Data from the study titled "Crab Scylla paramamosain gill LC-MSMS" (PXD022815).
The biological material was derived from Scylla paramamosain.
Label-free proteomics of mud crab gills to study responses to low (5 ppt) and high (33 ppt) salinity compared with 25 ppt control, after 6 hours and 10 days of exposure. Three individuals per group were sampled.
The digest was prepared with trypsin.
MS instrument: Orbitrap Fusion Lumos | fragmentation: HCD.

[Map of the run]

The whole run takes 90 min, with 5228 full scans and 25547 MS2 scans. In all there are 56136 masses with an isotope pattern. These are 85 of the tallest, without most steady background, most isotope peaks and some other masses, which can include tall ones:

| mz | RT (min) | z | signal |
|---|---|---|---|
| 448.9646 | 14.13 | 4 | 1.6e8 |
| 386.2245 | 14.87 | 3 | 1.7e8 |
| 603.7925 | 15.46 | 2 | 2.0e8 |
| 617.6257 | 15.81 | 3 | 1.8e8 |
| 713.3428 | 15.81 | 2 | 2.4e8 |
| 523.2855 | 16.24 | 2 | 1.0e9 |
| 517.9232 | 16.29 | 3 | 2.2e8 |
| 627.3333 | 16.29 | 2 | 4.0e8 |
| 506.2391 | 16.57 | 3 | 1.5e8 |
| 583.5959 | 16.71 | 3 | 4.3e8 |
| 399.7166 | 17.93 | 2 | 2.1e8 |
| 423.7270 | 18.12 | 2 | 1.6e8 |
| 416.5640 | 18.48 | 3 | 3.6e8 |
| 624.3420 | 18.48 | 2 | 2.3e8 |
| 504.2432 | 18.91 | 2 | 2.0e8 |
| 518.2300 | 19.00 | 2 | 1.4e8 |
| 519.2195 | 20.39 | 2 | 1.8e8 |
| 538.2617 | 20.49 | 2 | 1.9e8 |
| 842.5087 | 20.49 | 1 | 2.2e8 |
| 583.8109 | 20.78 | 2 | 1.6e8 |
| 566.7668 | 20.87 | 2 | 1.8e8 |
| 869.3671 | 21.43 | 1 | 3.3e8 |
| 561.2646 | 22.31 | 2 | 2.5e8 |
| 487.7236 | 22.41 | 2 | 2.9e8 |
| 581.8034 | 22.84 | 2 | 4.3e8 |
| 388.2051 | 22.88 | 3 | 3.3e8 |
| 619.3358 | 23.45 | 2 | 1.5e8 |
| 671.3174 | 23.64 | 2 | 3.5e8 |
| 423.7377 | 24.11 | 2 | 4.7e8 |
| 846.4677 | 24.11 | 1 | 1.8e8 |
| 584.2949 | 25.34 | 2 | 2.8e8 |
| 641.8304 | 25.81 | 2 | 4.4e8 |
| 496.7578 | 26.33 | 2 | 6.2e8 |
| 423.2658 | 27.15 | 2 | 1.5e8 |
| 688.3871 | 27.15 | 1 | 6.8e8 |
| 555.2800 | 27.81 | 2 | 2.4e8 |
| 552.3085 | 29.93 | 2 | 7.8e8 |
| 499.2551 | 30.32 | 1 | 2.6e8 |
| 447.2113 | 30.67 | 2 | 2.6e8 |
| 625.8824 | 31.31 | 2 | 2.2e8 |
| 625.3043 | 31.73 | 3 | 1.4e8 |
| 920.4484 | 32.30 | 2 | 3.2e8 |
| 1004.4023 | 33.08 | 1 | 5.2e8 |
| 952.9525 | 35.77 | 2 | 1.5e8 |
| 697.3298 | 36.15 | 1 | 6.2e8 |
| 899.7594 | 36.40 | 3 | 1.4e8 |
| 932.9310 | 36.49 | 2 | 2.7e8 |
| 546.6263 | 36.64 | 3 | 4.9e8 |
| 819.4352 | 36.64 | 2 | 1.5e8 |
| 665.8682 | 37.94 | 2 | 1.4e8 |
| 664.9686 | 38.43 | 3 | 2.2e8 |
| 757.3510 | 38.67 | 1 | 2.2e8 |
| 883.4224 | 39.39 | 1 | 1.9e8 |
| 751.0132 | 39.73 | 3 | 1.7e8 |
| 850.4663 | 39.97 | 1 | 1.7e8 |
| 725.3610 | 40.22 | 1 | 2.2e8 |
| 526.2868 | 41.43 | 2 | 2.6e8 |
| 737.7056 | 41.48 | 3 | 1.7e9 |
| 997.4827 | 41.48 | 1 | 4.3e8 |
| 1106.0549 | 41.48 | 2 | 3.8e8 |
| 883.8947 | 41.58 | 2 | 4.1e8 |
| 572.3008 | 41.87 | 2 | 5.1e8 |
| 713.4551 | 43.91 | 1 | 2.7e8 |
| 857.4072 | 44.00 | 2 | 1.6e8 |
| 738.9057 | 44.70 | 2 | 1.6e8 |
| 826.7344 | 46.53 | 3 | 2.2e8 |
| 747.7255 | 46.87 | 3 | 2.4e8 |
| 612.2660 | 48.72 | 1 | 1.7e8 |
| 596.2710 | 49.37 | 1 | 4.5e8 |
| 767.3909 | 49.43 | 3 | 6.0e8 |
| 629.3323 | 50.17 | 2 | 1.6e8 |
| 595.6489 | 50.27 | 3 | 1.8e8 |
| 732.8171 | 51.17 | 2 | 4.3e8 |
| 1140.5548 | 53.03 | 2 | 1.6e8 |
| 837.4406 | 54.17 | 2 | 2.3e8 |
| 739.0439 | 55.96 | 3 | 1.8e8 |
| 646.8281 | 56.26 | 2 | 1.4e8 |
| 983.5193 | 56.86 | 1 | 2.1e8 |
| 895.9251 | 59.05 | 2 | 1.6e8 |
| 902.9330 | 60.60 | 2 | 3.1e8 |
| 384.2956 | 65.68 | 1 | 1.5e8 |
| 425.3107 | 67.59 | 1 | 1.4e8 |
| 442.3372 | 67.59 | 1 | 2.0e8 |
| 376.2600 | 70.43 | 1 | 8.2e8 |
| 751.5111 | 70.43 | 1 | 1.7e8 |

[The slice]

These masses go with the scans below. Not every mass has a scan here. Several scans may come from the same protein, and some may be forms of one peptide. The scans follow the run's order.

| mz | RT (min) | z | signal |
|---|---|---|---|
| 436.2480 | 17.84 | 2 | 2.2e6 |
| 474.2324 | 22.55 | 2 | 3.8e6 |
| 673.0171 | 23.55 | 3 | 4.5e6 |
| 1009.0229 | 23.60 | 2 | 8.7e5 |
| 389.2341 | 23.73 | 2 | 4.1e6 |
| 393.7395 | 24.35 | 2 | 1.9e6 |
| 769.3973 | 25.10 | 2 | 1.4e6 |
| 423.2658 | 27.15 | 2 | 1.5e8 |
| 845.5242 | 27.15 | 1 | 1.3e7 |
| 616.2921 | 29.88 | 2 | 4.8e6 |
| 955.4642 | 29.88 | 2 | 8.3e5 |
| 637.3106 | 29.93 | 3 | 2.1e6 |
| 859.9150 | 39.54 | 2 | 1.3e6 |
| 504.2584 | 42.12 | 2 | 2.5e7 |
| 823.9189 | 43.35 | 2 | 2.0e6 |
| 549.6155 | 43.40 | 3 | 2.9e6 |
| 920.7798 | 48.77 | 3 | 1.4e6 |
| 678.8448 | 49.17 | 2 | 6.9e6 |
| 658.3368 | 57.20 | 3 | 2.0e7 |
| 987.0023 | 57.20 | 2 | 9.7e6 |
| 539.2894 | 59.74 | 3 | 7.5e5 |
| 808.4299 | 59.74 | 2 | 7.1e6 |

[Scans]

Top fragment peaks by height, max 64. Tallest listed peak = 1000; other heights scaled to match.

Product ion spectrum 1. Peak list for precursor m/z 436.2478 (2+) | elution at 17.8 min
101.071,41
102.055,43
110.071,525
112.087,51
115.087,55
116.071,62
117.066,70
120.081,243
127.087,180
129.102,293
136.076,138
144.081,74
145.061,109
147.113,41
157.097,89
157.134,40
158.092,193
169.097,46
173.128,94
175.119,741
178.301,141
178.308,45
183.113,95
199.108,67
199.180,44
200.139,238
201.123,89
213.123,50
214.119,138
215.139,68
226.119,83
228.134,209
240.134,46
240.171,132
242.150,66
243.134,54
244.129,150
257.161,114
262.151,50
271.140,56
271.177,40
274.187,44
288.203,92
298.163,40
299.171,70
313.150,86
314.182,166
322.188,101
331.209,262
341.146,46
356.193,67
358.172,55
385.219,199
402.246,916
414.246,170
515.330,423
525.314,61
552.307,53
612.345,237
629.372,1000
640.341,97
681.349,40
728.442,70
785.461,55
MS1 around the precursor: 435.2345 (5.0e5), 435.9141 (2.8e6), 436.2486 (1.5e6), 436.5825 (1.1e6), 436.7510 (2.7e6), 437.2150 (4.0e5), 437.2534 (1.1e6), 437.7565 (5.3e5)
Suggested sequence: QVQQRGR - 30% or KDNPQLR picked at isotope +1 - 10%
The evidence is split between these peptides.
Protein: Zinc finger GAGA-binding factor domain-containing protein (O3P69_018851, A0AAW0SST4), if the peptide is right
Peak identities for the leading candidate: a1 at 101.071 | imm(R-NH3) at 112.087 | y1-NH3 at 158.092 | y1 at 175.119 | a2 at 200.139 | b2 at 228.134 | b3 at 356.193 | b5 at 640.341

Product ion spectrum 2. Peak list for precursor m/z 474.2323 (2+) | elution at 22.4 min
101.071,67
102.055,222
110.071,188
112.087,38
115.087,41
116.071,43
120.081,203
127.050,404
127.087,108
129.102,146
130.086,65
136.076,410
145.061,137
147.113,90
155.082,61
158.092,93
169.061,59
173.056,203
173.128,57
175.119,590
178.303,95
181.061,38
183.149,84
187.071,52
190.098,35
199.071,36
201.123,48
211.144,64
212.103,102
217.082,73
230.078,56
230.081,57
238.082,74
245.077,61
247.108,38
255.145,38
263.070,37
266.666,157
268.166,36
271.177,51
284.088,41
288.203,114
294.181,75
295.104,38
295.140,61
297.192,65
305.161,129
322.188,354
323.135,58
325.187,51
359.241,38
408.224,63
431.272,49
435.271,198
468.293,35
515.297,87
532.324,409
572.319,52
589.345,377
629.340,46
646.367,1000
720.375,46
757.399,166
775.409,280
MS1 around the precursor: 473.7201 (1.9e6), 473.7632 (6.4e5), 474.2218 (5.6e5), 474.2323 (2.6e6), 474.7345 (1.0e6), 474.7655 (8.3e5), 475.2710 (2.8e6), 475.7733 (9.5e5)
Suggested sequence: GDEGGPLFR - 99%
Protein: ShKT domain-containing protein (O3P69_007357, A0AAW0V403)
Peak identities: imm(E) at 102.055 | imm(R-NH3) at 112.087 | imm(F) at 120.081 | internal GP-CO at 127.087 | a2 at 145.061 | internal GP at 155.082 | y1-NH3 at 158.092 | internal EG-H2O at 169.061 | b2 at 173.056 | y1 at 175.119 | internal PL-CO at 183.149 | internal EG at 187.071 | internal PL at 211.144 | internal GGP at 212.103 | internal DE-CO at 217.082 | internal DE at 245.077 | y4++ at 266.666 | internal GPL at 268.166 | b3-H2O at 284.088 | y2-NH3 at 305.161 | y2 at 322.188 | internal GGPL at 325.187 | y3 at 435.271 | y4-NH3 at 515.297 | y4 at 532.324 | y5-NH3 at 572.319 | y5 at 589.345 | y6-NH3 at 629.340 | y6 at 646.367 | y7-H2O at 757.399 | y7 at 775.409

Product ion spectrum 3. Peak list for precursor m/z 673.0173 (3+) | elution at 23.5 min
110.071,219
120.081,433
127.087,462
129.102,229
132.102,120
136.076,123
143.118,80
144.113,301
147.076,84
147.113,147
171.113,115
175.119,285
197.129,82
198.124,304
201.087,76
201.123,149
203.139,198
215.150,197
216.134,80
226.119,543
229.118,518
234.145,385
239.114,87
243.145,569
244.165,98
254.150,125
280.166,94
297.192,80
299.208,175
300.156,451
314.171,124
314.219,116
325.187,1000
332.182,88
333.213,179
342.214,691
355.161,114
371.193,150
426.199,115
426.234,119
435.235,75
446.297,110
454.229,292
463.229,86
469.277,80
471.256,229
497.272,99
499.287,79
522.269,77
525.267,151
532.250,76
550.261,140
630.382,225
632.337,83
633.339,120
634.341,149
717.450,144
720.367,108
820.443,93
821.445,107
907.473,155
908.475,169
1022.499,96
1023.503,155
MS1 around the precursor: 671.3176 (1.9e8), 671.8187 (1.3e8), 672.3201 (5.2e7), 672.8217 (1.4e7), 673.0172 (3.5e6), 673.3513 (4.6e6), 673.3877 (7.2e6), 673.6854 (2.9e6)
Suggested sequence: QLTHSLGGGTGSGM[+15.9949]GTLLVSK - 90%
Protein: Tubulin beta chain (O3P69_007050, A0AAW0V141)
Peak identities: imm(H) at 110.071 | y1-H2O at 129.102 | y1 at 147.113 | y2-H2O at 216.134 | y2 at 234.145 | b3-H2O at 325.187 | y3 at 333.213 | y4 at 446.297 | b4-NH3 at 463.229 | b5-NH3 at 550.261 | y7 at 717.450 | b7-NH3 at 720.367

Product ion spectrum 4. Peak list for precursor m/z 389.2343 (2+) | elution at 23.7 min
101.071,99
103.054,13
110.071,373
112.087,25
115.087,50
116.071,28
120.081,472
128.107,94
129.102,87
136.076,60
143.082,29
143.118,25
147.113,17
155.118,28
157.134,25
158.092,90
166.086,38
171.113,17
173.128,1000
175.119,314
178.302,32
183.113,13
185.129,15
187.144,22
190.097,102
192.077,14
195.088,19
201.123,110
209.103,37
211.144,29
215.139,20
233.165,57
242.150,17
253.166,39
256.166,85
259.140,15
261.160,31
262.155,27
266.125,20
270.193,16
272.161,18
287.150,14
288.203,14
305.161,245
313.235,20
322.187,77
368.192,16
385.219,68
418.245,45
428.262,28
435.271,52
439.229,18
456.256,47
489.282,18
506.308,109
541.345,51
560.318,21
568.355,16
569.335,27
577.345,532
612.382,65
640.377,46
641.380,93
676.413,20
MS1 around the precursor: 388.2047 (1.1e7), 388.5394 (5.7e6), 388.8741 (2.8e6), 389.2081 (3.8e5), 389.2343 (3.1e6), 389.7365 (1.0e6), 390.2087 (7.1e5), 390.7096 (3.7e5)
Suggested sequence: TVAAIFR - 99%
Protein: Tubulin beta chain (O3P69_007050, A0AAW0V141)
Peak identities: imm(R-NH3) at 112.087 | internal AA-CO at 115.087 | imm(F) at 120.081 | internal AA at 143.082 | internal VA-CO at 143.118 | internal AI-CO at 157.134 | y1-NH3 at 158.092 | internal VA at 171.113 | a2 at 173.128 | y1 at 175.119 | b2-H2O at 183.113 | internal AI at 185.129 | b2 at 201.123 | internal IF-CO at 233.165 | internal VAA at 242.150 | internal AAI at 256.166 | internal IF at 261.160 | b3 at 272.161 | y2-NH3 at 305.161 | y2 at 322.187 | y3-NH3 at 418.245 | y3 at 435.271 | y4-NH3 at 489.282 | y4 at 506.308 | y5-NH3 at 560.318 | y5 at 577.345 | y6 at 676.413

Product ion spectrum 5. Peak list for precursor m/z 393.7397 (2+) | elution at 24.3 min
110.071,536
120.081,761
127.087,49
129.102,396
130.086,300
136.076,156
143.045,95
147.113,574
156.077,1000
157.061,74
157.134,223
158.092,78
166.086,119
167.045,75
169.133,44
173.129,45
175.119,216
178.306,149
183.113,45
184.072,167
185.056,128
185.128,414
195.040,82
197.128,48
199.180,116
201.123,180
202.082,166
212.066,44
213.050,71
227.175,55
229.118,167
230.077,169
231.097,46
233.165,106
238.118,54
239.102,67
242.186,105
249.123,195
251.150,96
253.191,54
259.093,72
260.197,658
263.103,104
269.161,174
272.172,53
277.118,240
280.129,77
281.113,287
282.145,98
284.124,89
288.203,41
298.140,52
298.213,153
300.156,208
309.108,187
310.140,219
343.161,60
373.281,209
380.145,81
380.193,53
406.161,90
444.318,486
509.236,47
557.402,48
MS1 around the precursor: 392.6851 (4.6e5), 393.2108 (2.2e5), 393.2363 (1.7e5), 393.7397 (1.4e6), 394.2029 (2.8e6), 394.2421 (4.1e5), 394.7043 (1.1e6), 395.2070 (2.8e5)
Suggested sequence: NDIALLK - 90%
Protein: ShKT domain-containing protein (O3P69_007357, A0AAW0V403)
Peak identities: y1-H2O at 129.102 | y1-NH3 at 130.086 | y1 at 147.113 | a2 at 202.082 | b2-H2O at 212.066 | b2-NH3 at 213.050 | b2 at 230.077 | y2-H2O at 242.186 | y2 at 260.197 | internal IAL at 298.213 | internal DIA at 300.156 | b3 at 343.161 | y3 at 373.281 | y4 at 444.318 | y5 at 557.402

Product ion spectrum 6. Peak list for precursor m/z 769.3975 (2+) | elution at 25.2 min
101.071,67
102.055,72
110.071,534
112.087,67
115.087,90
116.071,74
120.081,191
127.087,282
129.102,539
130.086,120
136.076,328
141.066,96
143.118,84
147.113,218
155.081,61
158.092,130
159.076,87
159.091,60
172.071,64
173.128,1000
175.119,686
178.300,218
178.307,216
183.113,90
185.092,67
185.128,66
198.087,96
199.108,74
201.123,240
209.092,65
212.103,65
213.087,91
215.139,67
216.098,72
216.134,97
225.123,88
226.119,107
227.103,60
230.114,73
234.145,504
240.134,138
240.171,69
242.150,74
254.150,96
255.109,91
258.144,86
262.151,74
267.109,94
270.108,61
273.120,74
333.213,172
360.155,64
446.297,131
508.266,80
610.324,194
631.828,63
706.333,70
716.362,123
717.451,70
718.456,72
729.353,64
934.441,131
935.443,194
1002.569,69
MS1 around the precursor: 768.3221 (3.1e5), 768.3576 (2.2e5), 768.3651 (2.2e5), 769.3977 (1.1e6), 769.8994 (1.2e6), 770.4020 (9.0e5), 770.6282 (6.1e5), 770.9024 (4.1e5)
Compared with scan 3, the neutral mass is about 479.25 Da lighter. Recurring here: that scan's y1, y2, y3, y4 and y7.
Suggested sequence: SLGGGTGSGM[+15.9949]GTLLVSK - 90%
Protein: Tubulin beta chain (O3P69_007050, A0AAW0V141)
Peak identities: y1-H2O at 129.102 | y1-NH3 at 130.086 | y1 at 147.113 | internal GGG at 172.071 | a2 at 173.128 | b2-H2O at 183.113 | internal GGT-H2O at 198.087 | b2 at 201.123 | internal GGT at 216.098 | y2-H2O at 216.134 | y2 at 234.145 | b3-H2O at 240.134 | b3 at 258.144 | internal GGGT at 273.120 | y3 at 333.213 | y4 at 446.297 | y14-H2O++ at 631.828 | y7 at 717.451

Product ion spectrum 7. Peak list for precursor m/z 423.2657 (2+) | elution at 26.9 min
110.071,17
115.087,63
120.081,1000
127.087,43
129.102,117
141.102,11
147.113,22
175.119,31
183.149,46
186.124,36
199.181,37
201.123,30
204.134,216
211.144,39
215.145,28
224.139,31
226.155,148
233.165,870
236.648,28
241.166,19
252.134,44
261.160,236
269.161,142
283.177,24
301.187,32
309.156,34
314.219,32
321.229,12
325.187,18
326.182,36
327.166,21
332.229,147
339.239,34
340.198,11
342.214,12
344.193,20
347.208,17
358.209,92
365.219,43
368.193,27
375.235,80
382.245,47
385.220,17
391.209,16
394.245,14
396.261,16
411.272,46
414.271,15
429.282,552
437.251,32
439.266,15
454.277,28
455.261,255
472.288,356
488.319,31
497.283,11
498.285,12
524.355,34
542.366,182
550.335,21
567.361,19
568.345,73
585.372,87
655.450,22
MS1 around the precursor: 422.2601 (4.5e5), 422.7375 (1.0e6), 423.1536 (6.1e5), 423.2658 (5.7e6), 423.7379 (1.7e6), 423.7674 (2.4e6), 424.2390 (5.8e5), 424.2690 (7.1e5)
Suggested sequence: FLLPLSR - 85%
Protein: Uncharacterized protein (O3P69_020556, A0AAW0TMJ1)
Peak identities: imm(F) at 120.081 | y1 at 175.119 | internal LP-CO at 183.149 | internal LS at 201.123 | internal LP at 211.144 | a2 at 233.165 | y4++ at 236.648 | b2 at 261.160 | y3-NH3 at 358.209 | y3 at 375.235 | y4-H2O at 454.277 | y4-NH3 at 455.261 | y4 at 472.288 | y5-H2O at 567.361 | y5-NH3 at 568.345 | y5 at 585.372

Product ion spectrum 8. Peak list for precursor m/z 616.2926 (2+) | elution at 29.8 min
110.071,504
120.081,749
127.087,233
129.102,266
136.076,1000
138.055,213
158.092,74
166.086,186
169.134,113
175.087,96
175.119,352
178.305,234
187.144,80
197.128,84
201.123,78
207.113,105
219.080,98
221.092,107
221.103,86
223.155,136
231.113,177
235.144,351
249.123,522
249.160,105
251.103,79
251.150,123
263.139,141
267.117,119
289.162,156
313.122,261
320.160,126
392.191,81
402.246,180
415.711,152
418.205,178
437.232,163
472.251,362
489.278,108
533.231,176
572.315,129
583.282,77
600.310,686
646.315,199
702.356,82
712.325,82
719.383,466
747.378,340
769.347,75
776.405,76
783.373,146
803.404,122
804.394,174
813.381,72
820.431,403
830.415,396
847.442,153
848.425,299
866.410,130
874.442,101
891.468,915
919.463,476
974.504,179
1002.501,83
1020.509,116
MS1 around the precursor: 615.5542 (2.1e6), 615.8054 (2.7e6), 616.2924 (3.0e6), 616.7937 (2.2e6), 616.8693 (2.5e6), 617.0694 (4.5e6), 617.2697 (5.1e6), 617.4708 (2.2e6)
Suggested sequence: RVSEQFTAM[+15.9949]F - 99%
Protein: Tubulin beta chain (O3P69_007050, A0AAW0V141)
Peak identities: imm(F) at 120.081 | y1 at 166.086 | y2-CH4SO at 249.123 | y2 at 313.122 | y3-CH4SO at 320.160 | b7-H2O++ at 415.711 | b4 at 472.251 | a5 at 572.315 | b5-NH3 at 583.282 | b5 at 600.310 | a6 at 719.383 | b6 at 747.378 | a7 at 820.431 | b7-H2O at 830.415 | b7 at 848.425 | a8 at 891.468 | b8 at 919.463 | b9-CH4SO at 1002.501

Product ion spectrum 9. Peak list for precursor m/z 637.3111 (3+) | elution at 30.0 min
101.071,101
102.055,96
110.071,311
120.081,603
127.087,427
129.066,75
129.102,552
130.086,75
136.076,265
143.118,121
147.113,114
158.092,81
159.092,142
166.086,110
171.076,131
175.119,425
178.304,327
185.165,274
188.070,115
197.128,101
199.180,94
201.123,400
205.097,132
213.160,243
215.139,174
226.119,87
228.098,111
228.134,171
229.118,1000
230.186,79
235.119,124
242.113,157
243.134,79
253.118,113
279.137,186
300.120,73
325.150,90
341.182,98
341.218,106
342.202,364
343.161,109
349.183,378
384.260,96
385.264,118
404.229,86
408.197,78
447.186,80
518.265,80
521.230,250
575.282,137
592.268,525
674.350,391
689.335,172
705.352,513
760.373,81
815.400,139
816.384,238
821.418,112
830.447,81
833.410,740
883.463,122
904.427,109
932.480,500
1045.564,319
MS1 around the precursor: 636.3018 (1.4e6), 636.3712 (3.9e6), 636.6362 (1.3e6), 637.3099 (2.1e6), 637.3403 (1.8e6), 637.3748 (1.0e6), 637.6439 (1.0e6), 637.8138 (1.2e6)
Suggested sequence: KPDSFVFGQSGAGNNWAK - 99%
Protein: Tubulin beta chain (O3P69_007050, A0AAW0V141)
Peak identities: imm(Q) at 101.071 | imm(F) at 120.081 | y1-H2O at 129.102 | y1-NH3 at 130.086 | y1 at 147.113 | imm(W) at 159.092 | y2-NH3 at 201.123 | b5-H2O++ at 279.137 | internal PDS at 300.120 | b3 at 341.182 | y3 at 404.229 | internal PDSF at 447.186 | b5 at 575.282 | b6 at 674.350 | y6 at 689.335 | y7 at 760.373 | b7 at 821.418 | y9 at 904.427

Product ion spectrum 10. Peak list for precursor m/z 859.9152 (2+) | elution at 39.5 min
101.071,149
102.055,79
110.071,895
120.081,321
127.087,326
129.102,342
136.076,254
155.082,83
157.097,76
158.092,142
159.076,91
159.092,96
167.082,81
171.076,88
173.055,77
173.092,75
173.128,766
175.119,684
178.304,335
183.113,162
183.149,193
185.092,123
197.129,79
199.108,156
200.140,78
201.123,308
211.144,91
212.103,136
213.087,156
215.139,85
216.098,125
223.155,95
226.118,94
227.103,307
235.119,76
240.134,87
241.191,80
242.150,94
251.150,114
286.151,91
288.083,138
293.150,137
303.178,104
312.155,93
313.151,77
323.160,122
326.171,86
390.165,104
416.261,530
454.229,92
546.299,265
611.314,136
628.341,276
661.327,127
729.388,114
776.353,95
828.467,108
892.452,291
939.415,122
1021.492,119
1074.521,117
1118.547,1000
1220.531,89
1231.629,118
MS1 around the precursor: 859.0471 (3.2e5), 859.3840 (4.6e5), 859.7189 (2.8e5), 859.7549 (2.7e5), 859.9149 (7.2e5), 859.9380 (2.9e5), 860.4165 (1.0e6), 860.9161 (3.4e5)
Suggested sequence: TVGDDLPEYTPDLQR - 99%
Protein: Protein kinase C and casein kinase substrate in neurons protein 2 (O3P69_005835, A0AAW0U6V1)
Peak identities: imm(Q) at 101.071 | imm(E) at 102.055 | internal VG-CO at 129.102 | imm(Y) at 136.076 | internal VG at 157.097 | y1-NH3 at 158.092 | internal GD at 173.055 | a2 at 173.128 | y1 at 175.119 | b2-H2O at 183.113 | internal LP-CO at 183.149 | internal PD-CO at 185.092 | internal TP at 199.108 | b2 at 201.123 | internal LP at 211.144 | internal PD at 213.087 | internal PE at 227.103 | b3-H2O at 240.134 | internal LQ at 242.150 | y2-NH3 at 286.151 | internal GDD at 288.083 | y2 at 303.178 | internal DLP at 326.171 | internal PEY at 390.165 | y3 at 416.261 | internal PDLQ at 454.229 | y5-NH3 at 611.314 | y5 at 628.341 | y6 at 729.388 | y7 at 892.452 | y8 at 1021.492 | y9 at 1118.547 | y10 at 1231.629

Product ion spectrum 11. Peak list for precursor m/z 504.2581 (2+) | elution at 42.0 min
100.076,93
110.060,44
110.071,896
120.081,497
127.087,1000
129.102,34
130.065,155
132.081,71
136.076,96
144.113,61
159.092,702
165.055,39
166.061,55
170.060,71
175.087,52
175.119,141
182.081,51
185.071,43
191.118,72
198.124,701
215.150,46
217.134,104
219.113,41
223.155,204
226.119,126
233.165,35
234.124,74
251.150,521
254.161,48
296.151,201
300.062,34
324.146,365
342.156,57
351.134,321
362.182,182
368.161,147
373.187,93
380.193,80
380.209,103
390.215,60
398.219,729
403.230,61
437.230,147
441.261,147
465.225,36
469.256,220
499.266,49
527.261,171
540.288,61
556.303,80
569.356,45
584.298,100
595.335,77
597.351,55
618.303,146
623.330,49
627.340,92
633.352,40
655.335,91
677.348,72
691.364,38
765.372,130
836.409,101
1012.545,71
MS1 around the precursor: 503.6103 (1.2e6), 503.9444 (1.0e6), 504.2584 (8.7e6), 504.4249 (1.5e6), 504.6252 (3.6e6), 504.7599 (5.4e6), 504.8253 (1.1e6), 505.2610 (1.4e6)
Suggested sequence: K[+43.0058]AFLHWY - 75%
Protein: Tubulin beta chain (O3P69_007050, A0AAW0V141), if the peptide is right
Peak identities: imm(H) at 110.071 | imm(F) at 120.081 | imm(Y) at 136.076 | a1 at 144.113 | imm(W) at 159.092 | y1 at 182.081 | a2 at 215.150 | b2-NH3 at 226.119 | y2 at 368.161 | b3-NH3 at 373.187 | b3 at 390.215 | internal FLH at 398.219 | internal LHW at 437.230 | internal AFLH at 469.256 | internal FLHW at 584.298 | y4 at 618.303 | b5-NH3 at 623.330 | y5 at 765.372 | y6 at 836.409

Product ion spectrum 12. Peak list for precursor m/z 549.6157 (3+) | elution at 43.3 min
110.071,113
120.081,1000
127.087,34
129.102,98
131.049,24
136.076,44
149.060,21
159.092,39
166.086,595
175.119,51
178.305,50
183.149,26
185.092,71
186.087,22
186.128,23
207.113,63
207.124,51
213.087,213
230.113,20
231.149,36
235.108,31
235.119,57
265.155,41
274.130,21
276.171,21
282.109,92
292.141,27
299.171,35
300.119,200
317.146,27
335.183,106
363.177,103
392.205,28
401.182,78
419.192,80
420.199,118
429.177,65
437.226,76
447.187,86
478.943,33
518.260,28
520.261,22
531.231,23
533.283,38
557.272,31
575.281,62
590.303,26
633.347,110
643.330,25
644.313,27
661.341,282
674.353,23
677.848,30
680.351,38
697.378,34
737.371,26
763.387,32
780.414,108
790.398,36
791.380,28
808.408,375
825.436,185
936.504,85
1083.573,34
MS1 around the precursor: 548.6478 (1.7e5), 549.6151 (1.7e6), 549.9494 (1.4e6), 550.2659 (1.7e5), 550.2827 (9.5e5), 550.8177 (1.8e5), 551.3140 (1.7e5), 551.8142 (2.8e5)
Suggested sequence: AGPHGQLFKPDSFVF - 99%
Protein: Tubulin beta chain (O3P69_007050, A0AAW0V141)
Peak identities: imm(H) at 110.071 | imm(F) at 120.081 | y1 at 166.086 | internal PD-CO at 185.092 | internal GQ at 186.087 | internal SF-CO at 207.113 | internal PH-CO at 207.124 | internal PD at 213.087 | internal SF at 235.108 | internal PH at 235.119 | y2 at 265.155 | internal FK at 276.171 | internal PDS-H2O at 282.109 | internal GPH at 292.141 | internal GQL at 299.171 | internal PDS at 300.119 | a4 at 335.183 | b4 at 363.177 | a5 at 392.205 | b5 at 420.199 | internal PDSF at 447.187 | b6-NH3 at 531.231 | internal PHGQL at 533.283 | a7 at 633.347 | b7-H2O at 643.330 | b7-NH3 at 644.313 | b7 at 661.341 | internal PHGQLF at 680.351 | a8 at 780.414 | b8-H2O at 790.398 | b8-NH3 at 791.380 | b8 at 808.408 | b9 at 936.504

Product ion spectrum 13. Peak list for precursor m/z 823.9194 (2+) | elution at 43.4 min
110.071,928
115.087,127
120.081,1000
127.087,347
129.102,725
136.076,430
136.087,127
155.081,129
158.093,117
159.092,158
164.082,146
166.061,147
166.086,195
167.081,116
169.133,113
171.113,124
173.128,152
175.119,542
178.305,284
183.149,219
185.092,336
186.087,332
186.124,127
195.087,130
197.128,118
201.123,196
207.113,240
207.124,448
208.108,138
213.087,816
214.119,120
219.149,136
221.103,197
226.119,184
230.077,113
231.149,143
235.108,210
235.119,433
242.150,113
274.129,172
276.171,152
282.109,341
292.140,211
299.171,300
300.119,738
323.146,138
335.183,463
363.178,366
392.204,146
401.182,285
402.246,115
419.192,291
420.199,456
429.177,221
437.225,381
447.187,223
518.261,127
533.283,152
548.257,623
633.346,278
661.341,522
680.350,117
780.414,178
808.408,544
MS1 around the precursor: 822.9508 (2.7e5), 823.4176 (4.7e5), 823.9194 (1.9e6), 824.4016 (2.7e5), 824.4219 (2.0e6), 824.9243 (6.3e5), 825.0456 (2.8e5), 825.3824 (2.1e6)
Same neutral mass as scan 12, in a different charge state and at about the same time. Recurring here: scan 12's b4, b5, b7, b8 and y1.
Suggested sequence: AGPHGQLFKPDSFVF - 99%
Protein: Tubulin beta chain (O3P69_007050, A0AAW0V141)
Peak identities: imm(H) at 110.071 | imm(F) at 120.081 | y1 at 166.086 | b3-H2O at 208.108 | b3 at 226.119 | internal PDS-H2O at 282.109 | internal GPH at 292.140 | internal GQL at 299.171 | internal PDS at 300.119 | internal HGQ at 323.146 | a4 at 335.183 | b4 at 363.178 | a5 at 392.204 | b5 at 420.199 | internal PDSF at 447.187 | internal PHGQL at 533.283 | b6 at 548.257 | a7 at 633.346 | b7 at 661.341 | internal PHGQLF at 680.350 | a8 at 780.414 | b8 at 808.408

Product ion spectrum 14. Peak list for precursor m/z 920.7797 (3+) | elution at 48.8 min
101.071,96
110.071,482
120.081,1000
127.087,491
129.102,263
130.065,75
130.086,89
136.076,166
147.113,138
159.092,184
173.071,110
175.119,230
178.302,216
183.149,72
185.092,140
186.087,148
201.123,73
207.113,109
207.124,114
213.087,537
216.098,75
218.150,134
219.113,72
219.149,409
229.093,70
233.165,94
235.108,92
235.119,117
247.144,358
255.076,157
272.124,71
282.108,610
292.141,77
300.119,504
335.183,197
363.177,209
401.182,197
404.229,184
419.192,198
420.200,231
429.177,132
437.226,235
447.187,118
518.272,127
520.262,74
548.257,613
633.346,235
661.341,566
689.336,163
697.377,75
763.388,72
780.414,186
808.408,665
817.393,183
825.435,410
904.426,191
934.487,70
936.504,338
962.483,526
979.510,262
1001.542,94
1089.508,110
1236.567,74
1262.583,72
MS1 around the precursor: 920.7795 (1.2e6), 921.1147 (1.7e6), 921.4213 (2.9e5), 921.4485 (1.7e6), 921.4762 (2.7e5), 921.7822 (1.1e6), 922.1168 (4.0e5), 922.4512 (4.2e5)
Suggested sequence: no peptide assigned

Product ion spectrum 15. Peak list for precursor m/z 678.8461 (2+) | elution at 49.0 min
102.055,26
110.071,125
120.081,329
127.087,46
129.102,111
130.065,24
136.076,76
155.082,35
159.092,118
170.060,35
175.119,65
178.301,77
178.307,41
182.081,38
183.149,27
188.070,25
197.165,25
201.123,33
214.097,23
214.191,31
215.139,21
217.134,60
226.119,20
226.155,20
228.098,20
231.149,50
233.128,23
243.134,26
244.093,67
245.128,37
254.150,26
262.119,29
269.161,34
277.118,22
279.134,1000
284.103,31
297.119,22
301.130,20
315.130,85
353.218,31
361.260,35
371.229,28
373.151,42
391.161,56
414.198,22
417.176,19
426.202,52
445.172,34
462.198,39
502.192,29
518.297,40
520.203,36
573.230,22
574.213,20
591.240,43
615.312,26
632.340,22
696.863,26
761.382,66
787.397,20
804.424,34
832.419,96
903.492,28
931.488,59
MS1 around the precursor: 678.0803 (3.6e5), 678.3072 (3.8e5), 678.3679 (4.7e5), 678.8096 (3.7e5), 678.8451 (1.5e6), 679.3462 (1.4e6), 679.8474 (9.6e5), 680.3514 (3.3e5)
Suggested sequence: KIEFNEAVFPY - 99%
Protein: ShKT domain-containing protein (O3P69_007357, A0AAW0V403)
Peak identities: imm(E) at 102.055 | imm(F) at 120.081 | imm(Y) at 136.076 | y1 at 182.081 | a2 at 214.191 | internal IE-CO at 215.139 | internal FP-CO at 217.134 | internal IE at 243.134 | internal NE at 244.093 | internal FP at 245.128 | internal FN at 262.119 | internal EF at 277.118 | y2 at 279.134 | internal NEA-H2O at 297.119 | internal NEA at 315.130 | b3-H2O at 353.218 | b3 at 371.229 | internal EFN-H2O at 373.151 | internal EFN at 391.161 | internal NEAV at 414.198 | y3 at 426.202 | internal FNEA at 462.198 | b4 at 518.297 | internal EFNE at 520.203 | b5-NH3 at 615.312 | b5 at 632.340 | b6 at 761.382 | a7 at 804.424 | b7 at 832.419 | a8 at 903.492 | b8 at 931.488

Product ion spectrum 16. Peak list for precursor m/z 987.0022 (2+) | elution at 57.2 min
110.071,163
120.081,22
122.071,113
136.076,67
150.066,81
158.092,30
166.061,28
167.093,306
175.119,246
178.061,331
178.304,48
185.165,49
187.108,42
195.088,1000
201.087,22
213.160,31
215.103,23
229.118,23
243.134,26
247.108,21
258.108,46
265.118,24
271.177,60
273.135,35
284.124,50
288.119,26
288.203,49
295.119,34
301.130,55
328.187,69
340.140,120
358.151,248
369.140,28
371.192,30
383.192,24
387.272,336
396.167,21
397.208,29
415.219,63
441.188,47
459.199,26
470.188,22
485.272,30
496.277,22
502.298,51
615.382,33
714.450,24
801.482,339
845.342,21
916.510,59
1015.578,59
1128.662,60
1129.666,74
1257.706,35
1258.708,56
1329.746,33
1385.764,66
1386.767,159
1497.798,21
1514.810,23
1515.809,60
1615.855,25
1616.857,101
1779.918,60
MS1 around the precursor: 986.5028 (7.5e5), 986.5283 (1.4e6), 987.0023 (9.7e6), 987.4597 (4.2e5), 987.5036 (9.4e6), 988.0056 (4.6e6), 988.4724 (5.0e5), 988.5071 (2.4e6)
Suggested sequence: GHYTEGAELVDSVLDVIR - 99%
Protein: Tubulin beta chain (O3P69_007050, A0AAW0V141)
Peak identities: imm(H) at 110.071 | imm(Y) at 136.076 | y1-NH3 at 158.092 | a2 at 167.093 | y1 at 175.119 | internal LV-CO at 185.165 | internal SV at 187.108 | b2 at 195.088 | internal AE at 201.087 | internal LV at 213.160 | internal VD at 215.103 | internal LD at 229.118 | internal EL at 243.134 | internal YT-H2O at 247.108 | internal EGA at 258.108 | internal YT at 265.118 | y2-NH3 at 271.177 | internal HY-CO at 273.135 | internal TEG at 288.119 | y2 at 288.203 | internal HY at 301.130 | internal LVD at 328.187 | b3-H2O at 340.140 | b3 at 358.151 | internal GAEL at 371.192 | y3 at 387.272 | internal LVDS at 415.219 | b4-H2O at 441.188 | b4 at 459.199 | y4-NH3 at 485.272 | y4 at 502.298 | y5 at 615.382 | y6 at 714.450 | y7 at 801.482 | b8 at 845.342 | y8 at 916.510 | y9 at 1015.578 | y10 at 1128.662 | y10 isotope at 1129.666 | y11 at 1257.706 | y13 at 1385.764 | y14 at 1514.810 | y15 at 1615.855

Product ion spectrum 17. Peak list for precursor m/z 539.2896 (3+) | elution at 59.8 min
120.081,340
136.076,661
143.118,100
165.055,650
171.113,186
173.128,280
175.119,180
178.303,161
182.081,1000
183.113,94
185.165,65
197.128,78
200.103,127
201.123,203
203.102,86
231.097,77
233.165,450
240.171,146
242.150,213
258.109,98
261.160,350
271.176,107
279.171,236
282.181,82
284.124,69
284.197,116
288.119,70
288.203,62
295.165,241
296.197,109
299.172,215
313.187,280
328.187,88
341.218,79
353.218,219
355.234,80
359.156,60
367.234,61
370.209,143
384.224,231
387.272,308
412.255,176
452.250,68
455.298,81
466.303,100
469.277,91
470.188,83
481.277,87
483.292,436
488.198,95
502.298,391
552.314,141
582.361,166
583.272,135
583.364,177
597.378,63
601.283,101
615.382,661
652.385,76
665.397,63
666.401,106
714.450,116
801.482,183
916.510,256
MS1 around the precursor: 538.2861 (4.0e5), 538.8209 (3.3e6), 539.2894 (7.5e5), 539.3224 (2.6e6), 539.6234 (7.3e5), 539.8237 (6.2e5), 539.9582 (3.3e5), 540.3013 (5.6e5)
Relative to scan 16, the neutral mass is about 357.14 Da lighter. Recurring here: that scan's y1, y2, y3, y4, y5, y6, y7 and y8. Shifted by that mass: scan 16's b8 to 488.198 (b5 here).
Suggested sequence: TEGAELVDSVLDVIR - 99%
Protein: Tubulin beta chain (O3P69_007050, A0AAW0V141)
Peak identities: y1 at 175.119 | a2 at 203.102 | b2 at 231.097 | internal EGA at 258.109 | y2-NH3 at 271.176 | b3 at 288.119 | y2 at 288.203 | internal LVD at 328.187 | b4 at 359.156 | y3 at 387.272 | b5-H2O at 470.188 | b5 at 488.198 | y4 at 502.298 | b6-H2O at 583.272 | b6 at 601.283 | y5 at 615.382 | y6 at 714.450 | y7 at 801.482 | y8 at 916.510

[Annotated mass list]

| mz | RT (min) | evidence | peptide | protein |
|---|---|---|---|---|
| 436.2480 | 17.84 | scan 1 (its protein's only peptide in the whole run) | QVQQRGR (only a guess) | Zinc finger GAGA-binding factor domain-containing protein (A0AAW0SST4), if the peptide is right (rests on one peptide) |
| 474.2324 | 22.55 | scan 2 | GDEGGPLFR | ShKT domain-containing protein (A0AAW0V403) |
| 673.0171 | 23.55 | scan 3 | QLTHSLGGGTGSGM[+15.9949]GTLLVSK | Tubulin beta chain (A0AAW0V141) |
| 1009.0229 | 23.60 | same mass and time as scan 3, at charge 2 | QLTHSLGGGTGSGM[+15.9949]GTLLVSK | Tubulin beta chain (A0AAW0V141) |
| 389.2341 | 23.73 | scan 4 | TVAAIFR | Tubulin beta chain (A0AAW0V141) |
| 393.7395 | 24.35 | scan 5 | NDIALLK | ShKT domain-containing protein (A0AAW0V403) |
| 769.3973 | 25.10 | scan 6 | SLGGGTGSGM[+15.9949]GTLLVSK | Tubulin beta chain (A0AAW0V141) |
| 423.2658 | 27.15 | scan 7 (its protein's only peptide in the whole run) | FLLPLSR | Uncharacterized protein (A0AAW0TMJ1) (rests on one peptide) |
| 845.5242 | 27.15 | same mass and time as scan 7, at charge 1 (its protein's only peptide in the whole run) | FLLPLSR | Uncharacterized protein (A0AAW0TMJ1) (rests on one peptide) |
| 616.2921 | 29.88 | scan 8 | RVSEQFTAM[+15.9949]F | Tubulin beta chain (A0AAW0V141) |
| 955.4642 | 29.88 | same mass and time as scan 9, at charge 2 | KPDSFVFGQSGAGNNWAK | Tubulin beta chain (A0AAW0V141) |
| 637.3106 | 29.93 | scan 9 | KPDSFVFGQSGAGNNWAK | Tubulin beta chain (A0AAW0V141) |
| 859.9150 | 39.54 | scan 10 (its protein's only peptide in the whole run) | TVGDDLPEYTPDLQR | Protein kinase C and casein kinase substrate in neurons protein 2 (A0AAW0U6V1) (rests on one peptide) |
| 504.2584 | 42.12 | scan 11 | K[+43.0058]AFLHWY (uncertain) | Tubulin beta chain (A0AAW0V141), if the peptide is right |
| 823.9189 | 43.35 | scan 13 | AGPHGQLFKPDSFVF | Tubulin beta chain (A0AAW0V141) |
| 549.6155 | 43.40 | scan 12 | AGPHGQLFKPDSFVF | Tubulin beta chain (A0AAW0V141) |
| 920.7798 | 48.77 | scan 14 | no label | - |
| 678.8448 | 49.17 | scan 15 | KIEFNEAVFPY | ShKT domain-containing protein (A0AAW0V403) |
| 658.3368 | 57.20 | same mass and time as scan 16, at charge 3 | GHYTEGAELVDSVLDVIR | Tubulin beta chain (A0AAW0V141) |
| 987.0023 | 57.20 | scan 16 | GHYTEGAELVDSVLDVIR | Tubulin beta chain (A0AAW0V141) |
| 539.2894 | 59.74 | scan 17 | TEGAELVDSVLDVIR | Tubulin beta chain (A0AAW0V141) |
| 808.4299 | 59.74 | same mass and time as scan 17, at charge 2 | TEGAELVDSVLDVIR | Tubulin beta chain (A0AAW0V141) |

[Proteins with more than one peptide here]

- Scans 2, 5 and 15: 3 peptides of ShKT domain-containing protein (O3P69_007357, A0AAW0V403). These scans cover residues 367-373, 377-387 and 469-477 of its 526 residues.
- Scans 3, 4, 6, 8, 9, 12, 13, 16 and 17: 8 peptides of Tubulin beta chain (O3P69_007050, A0AAW0V141). These scans cover residues 82-125, 138-158, 316-322 and 384-393 of its 451 residues. Scan 11 may belong here too.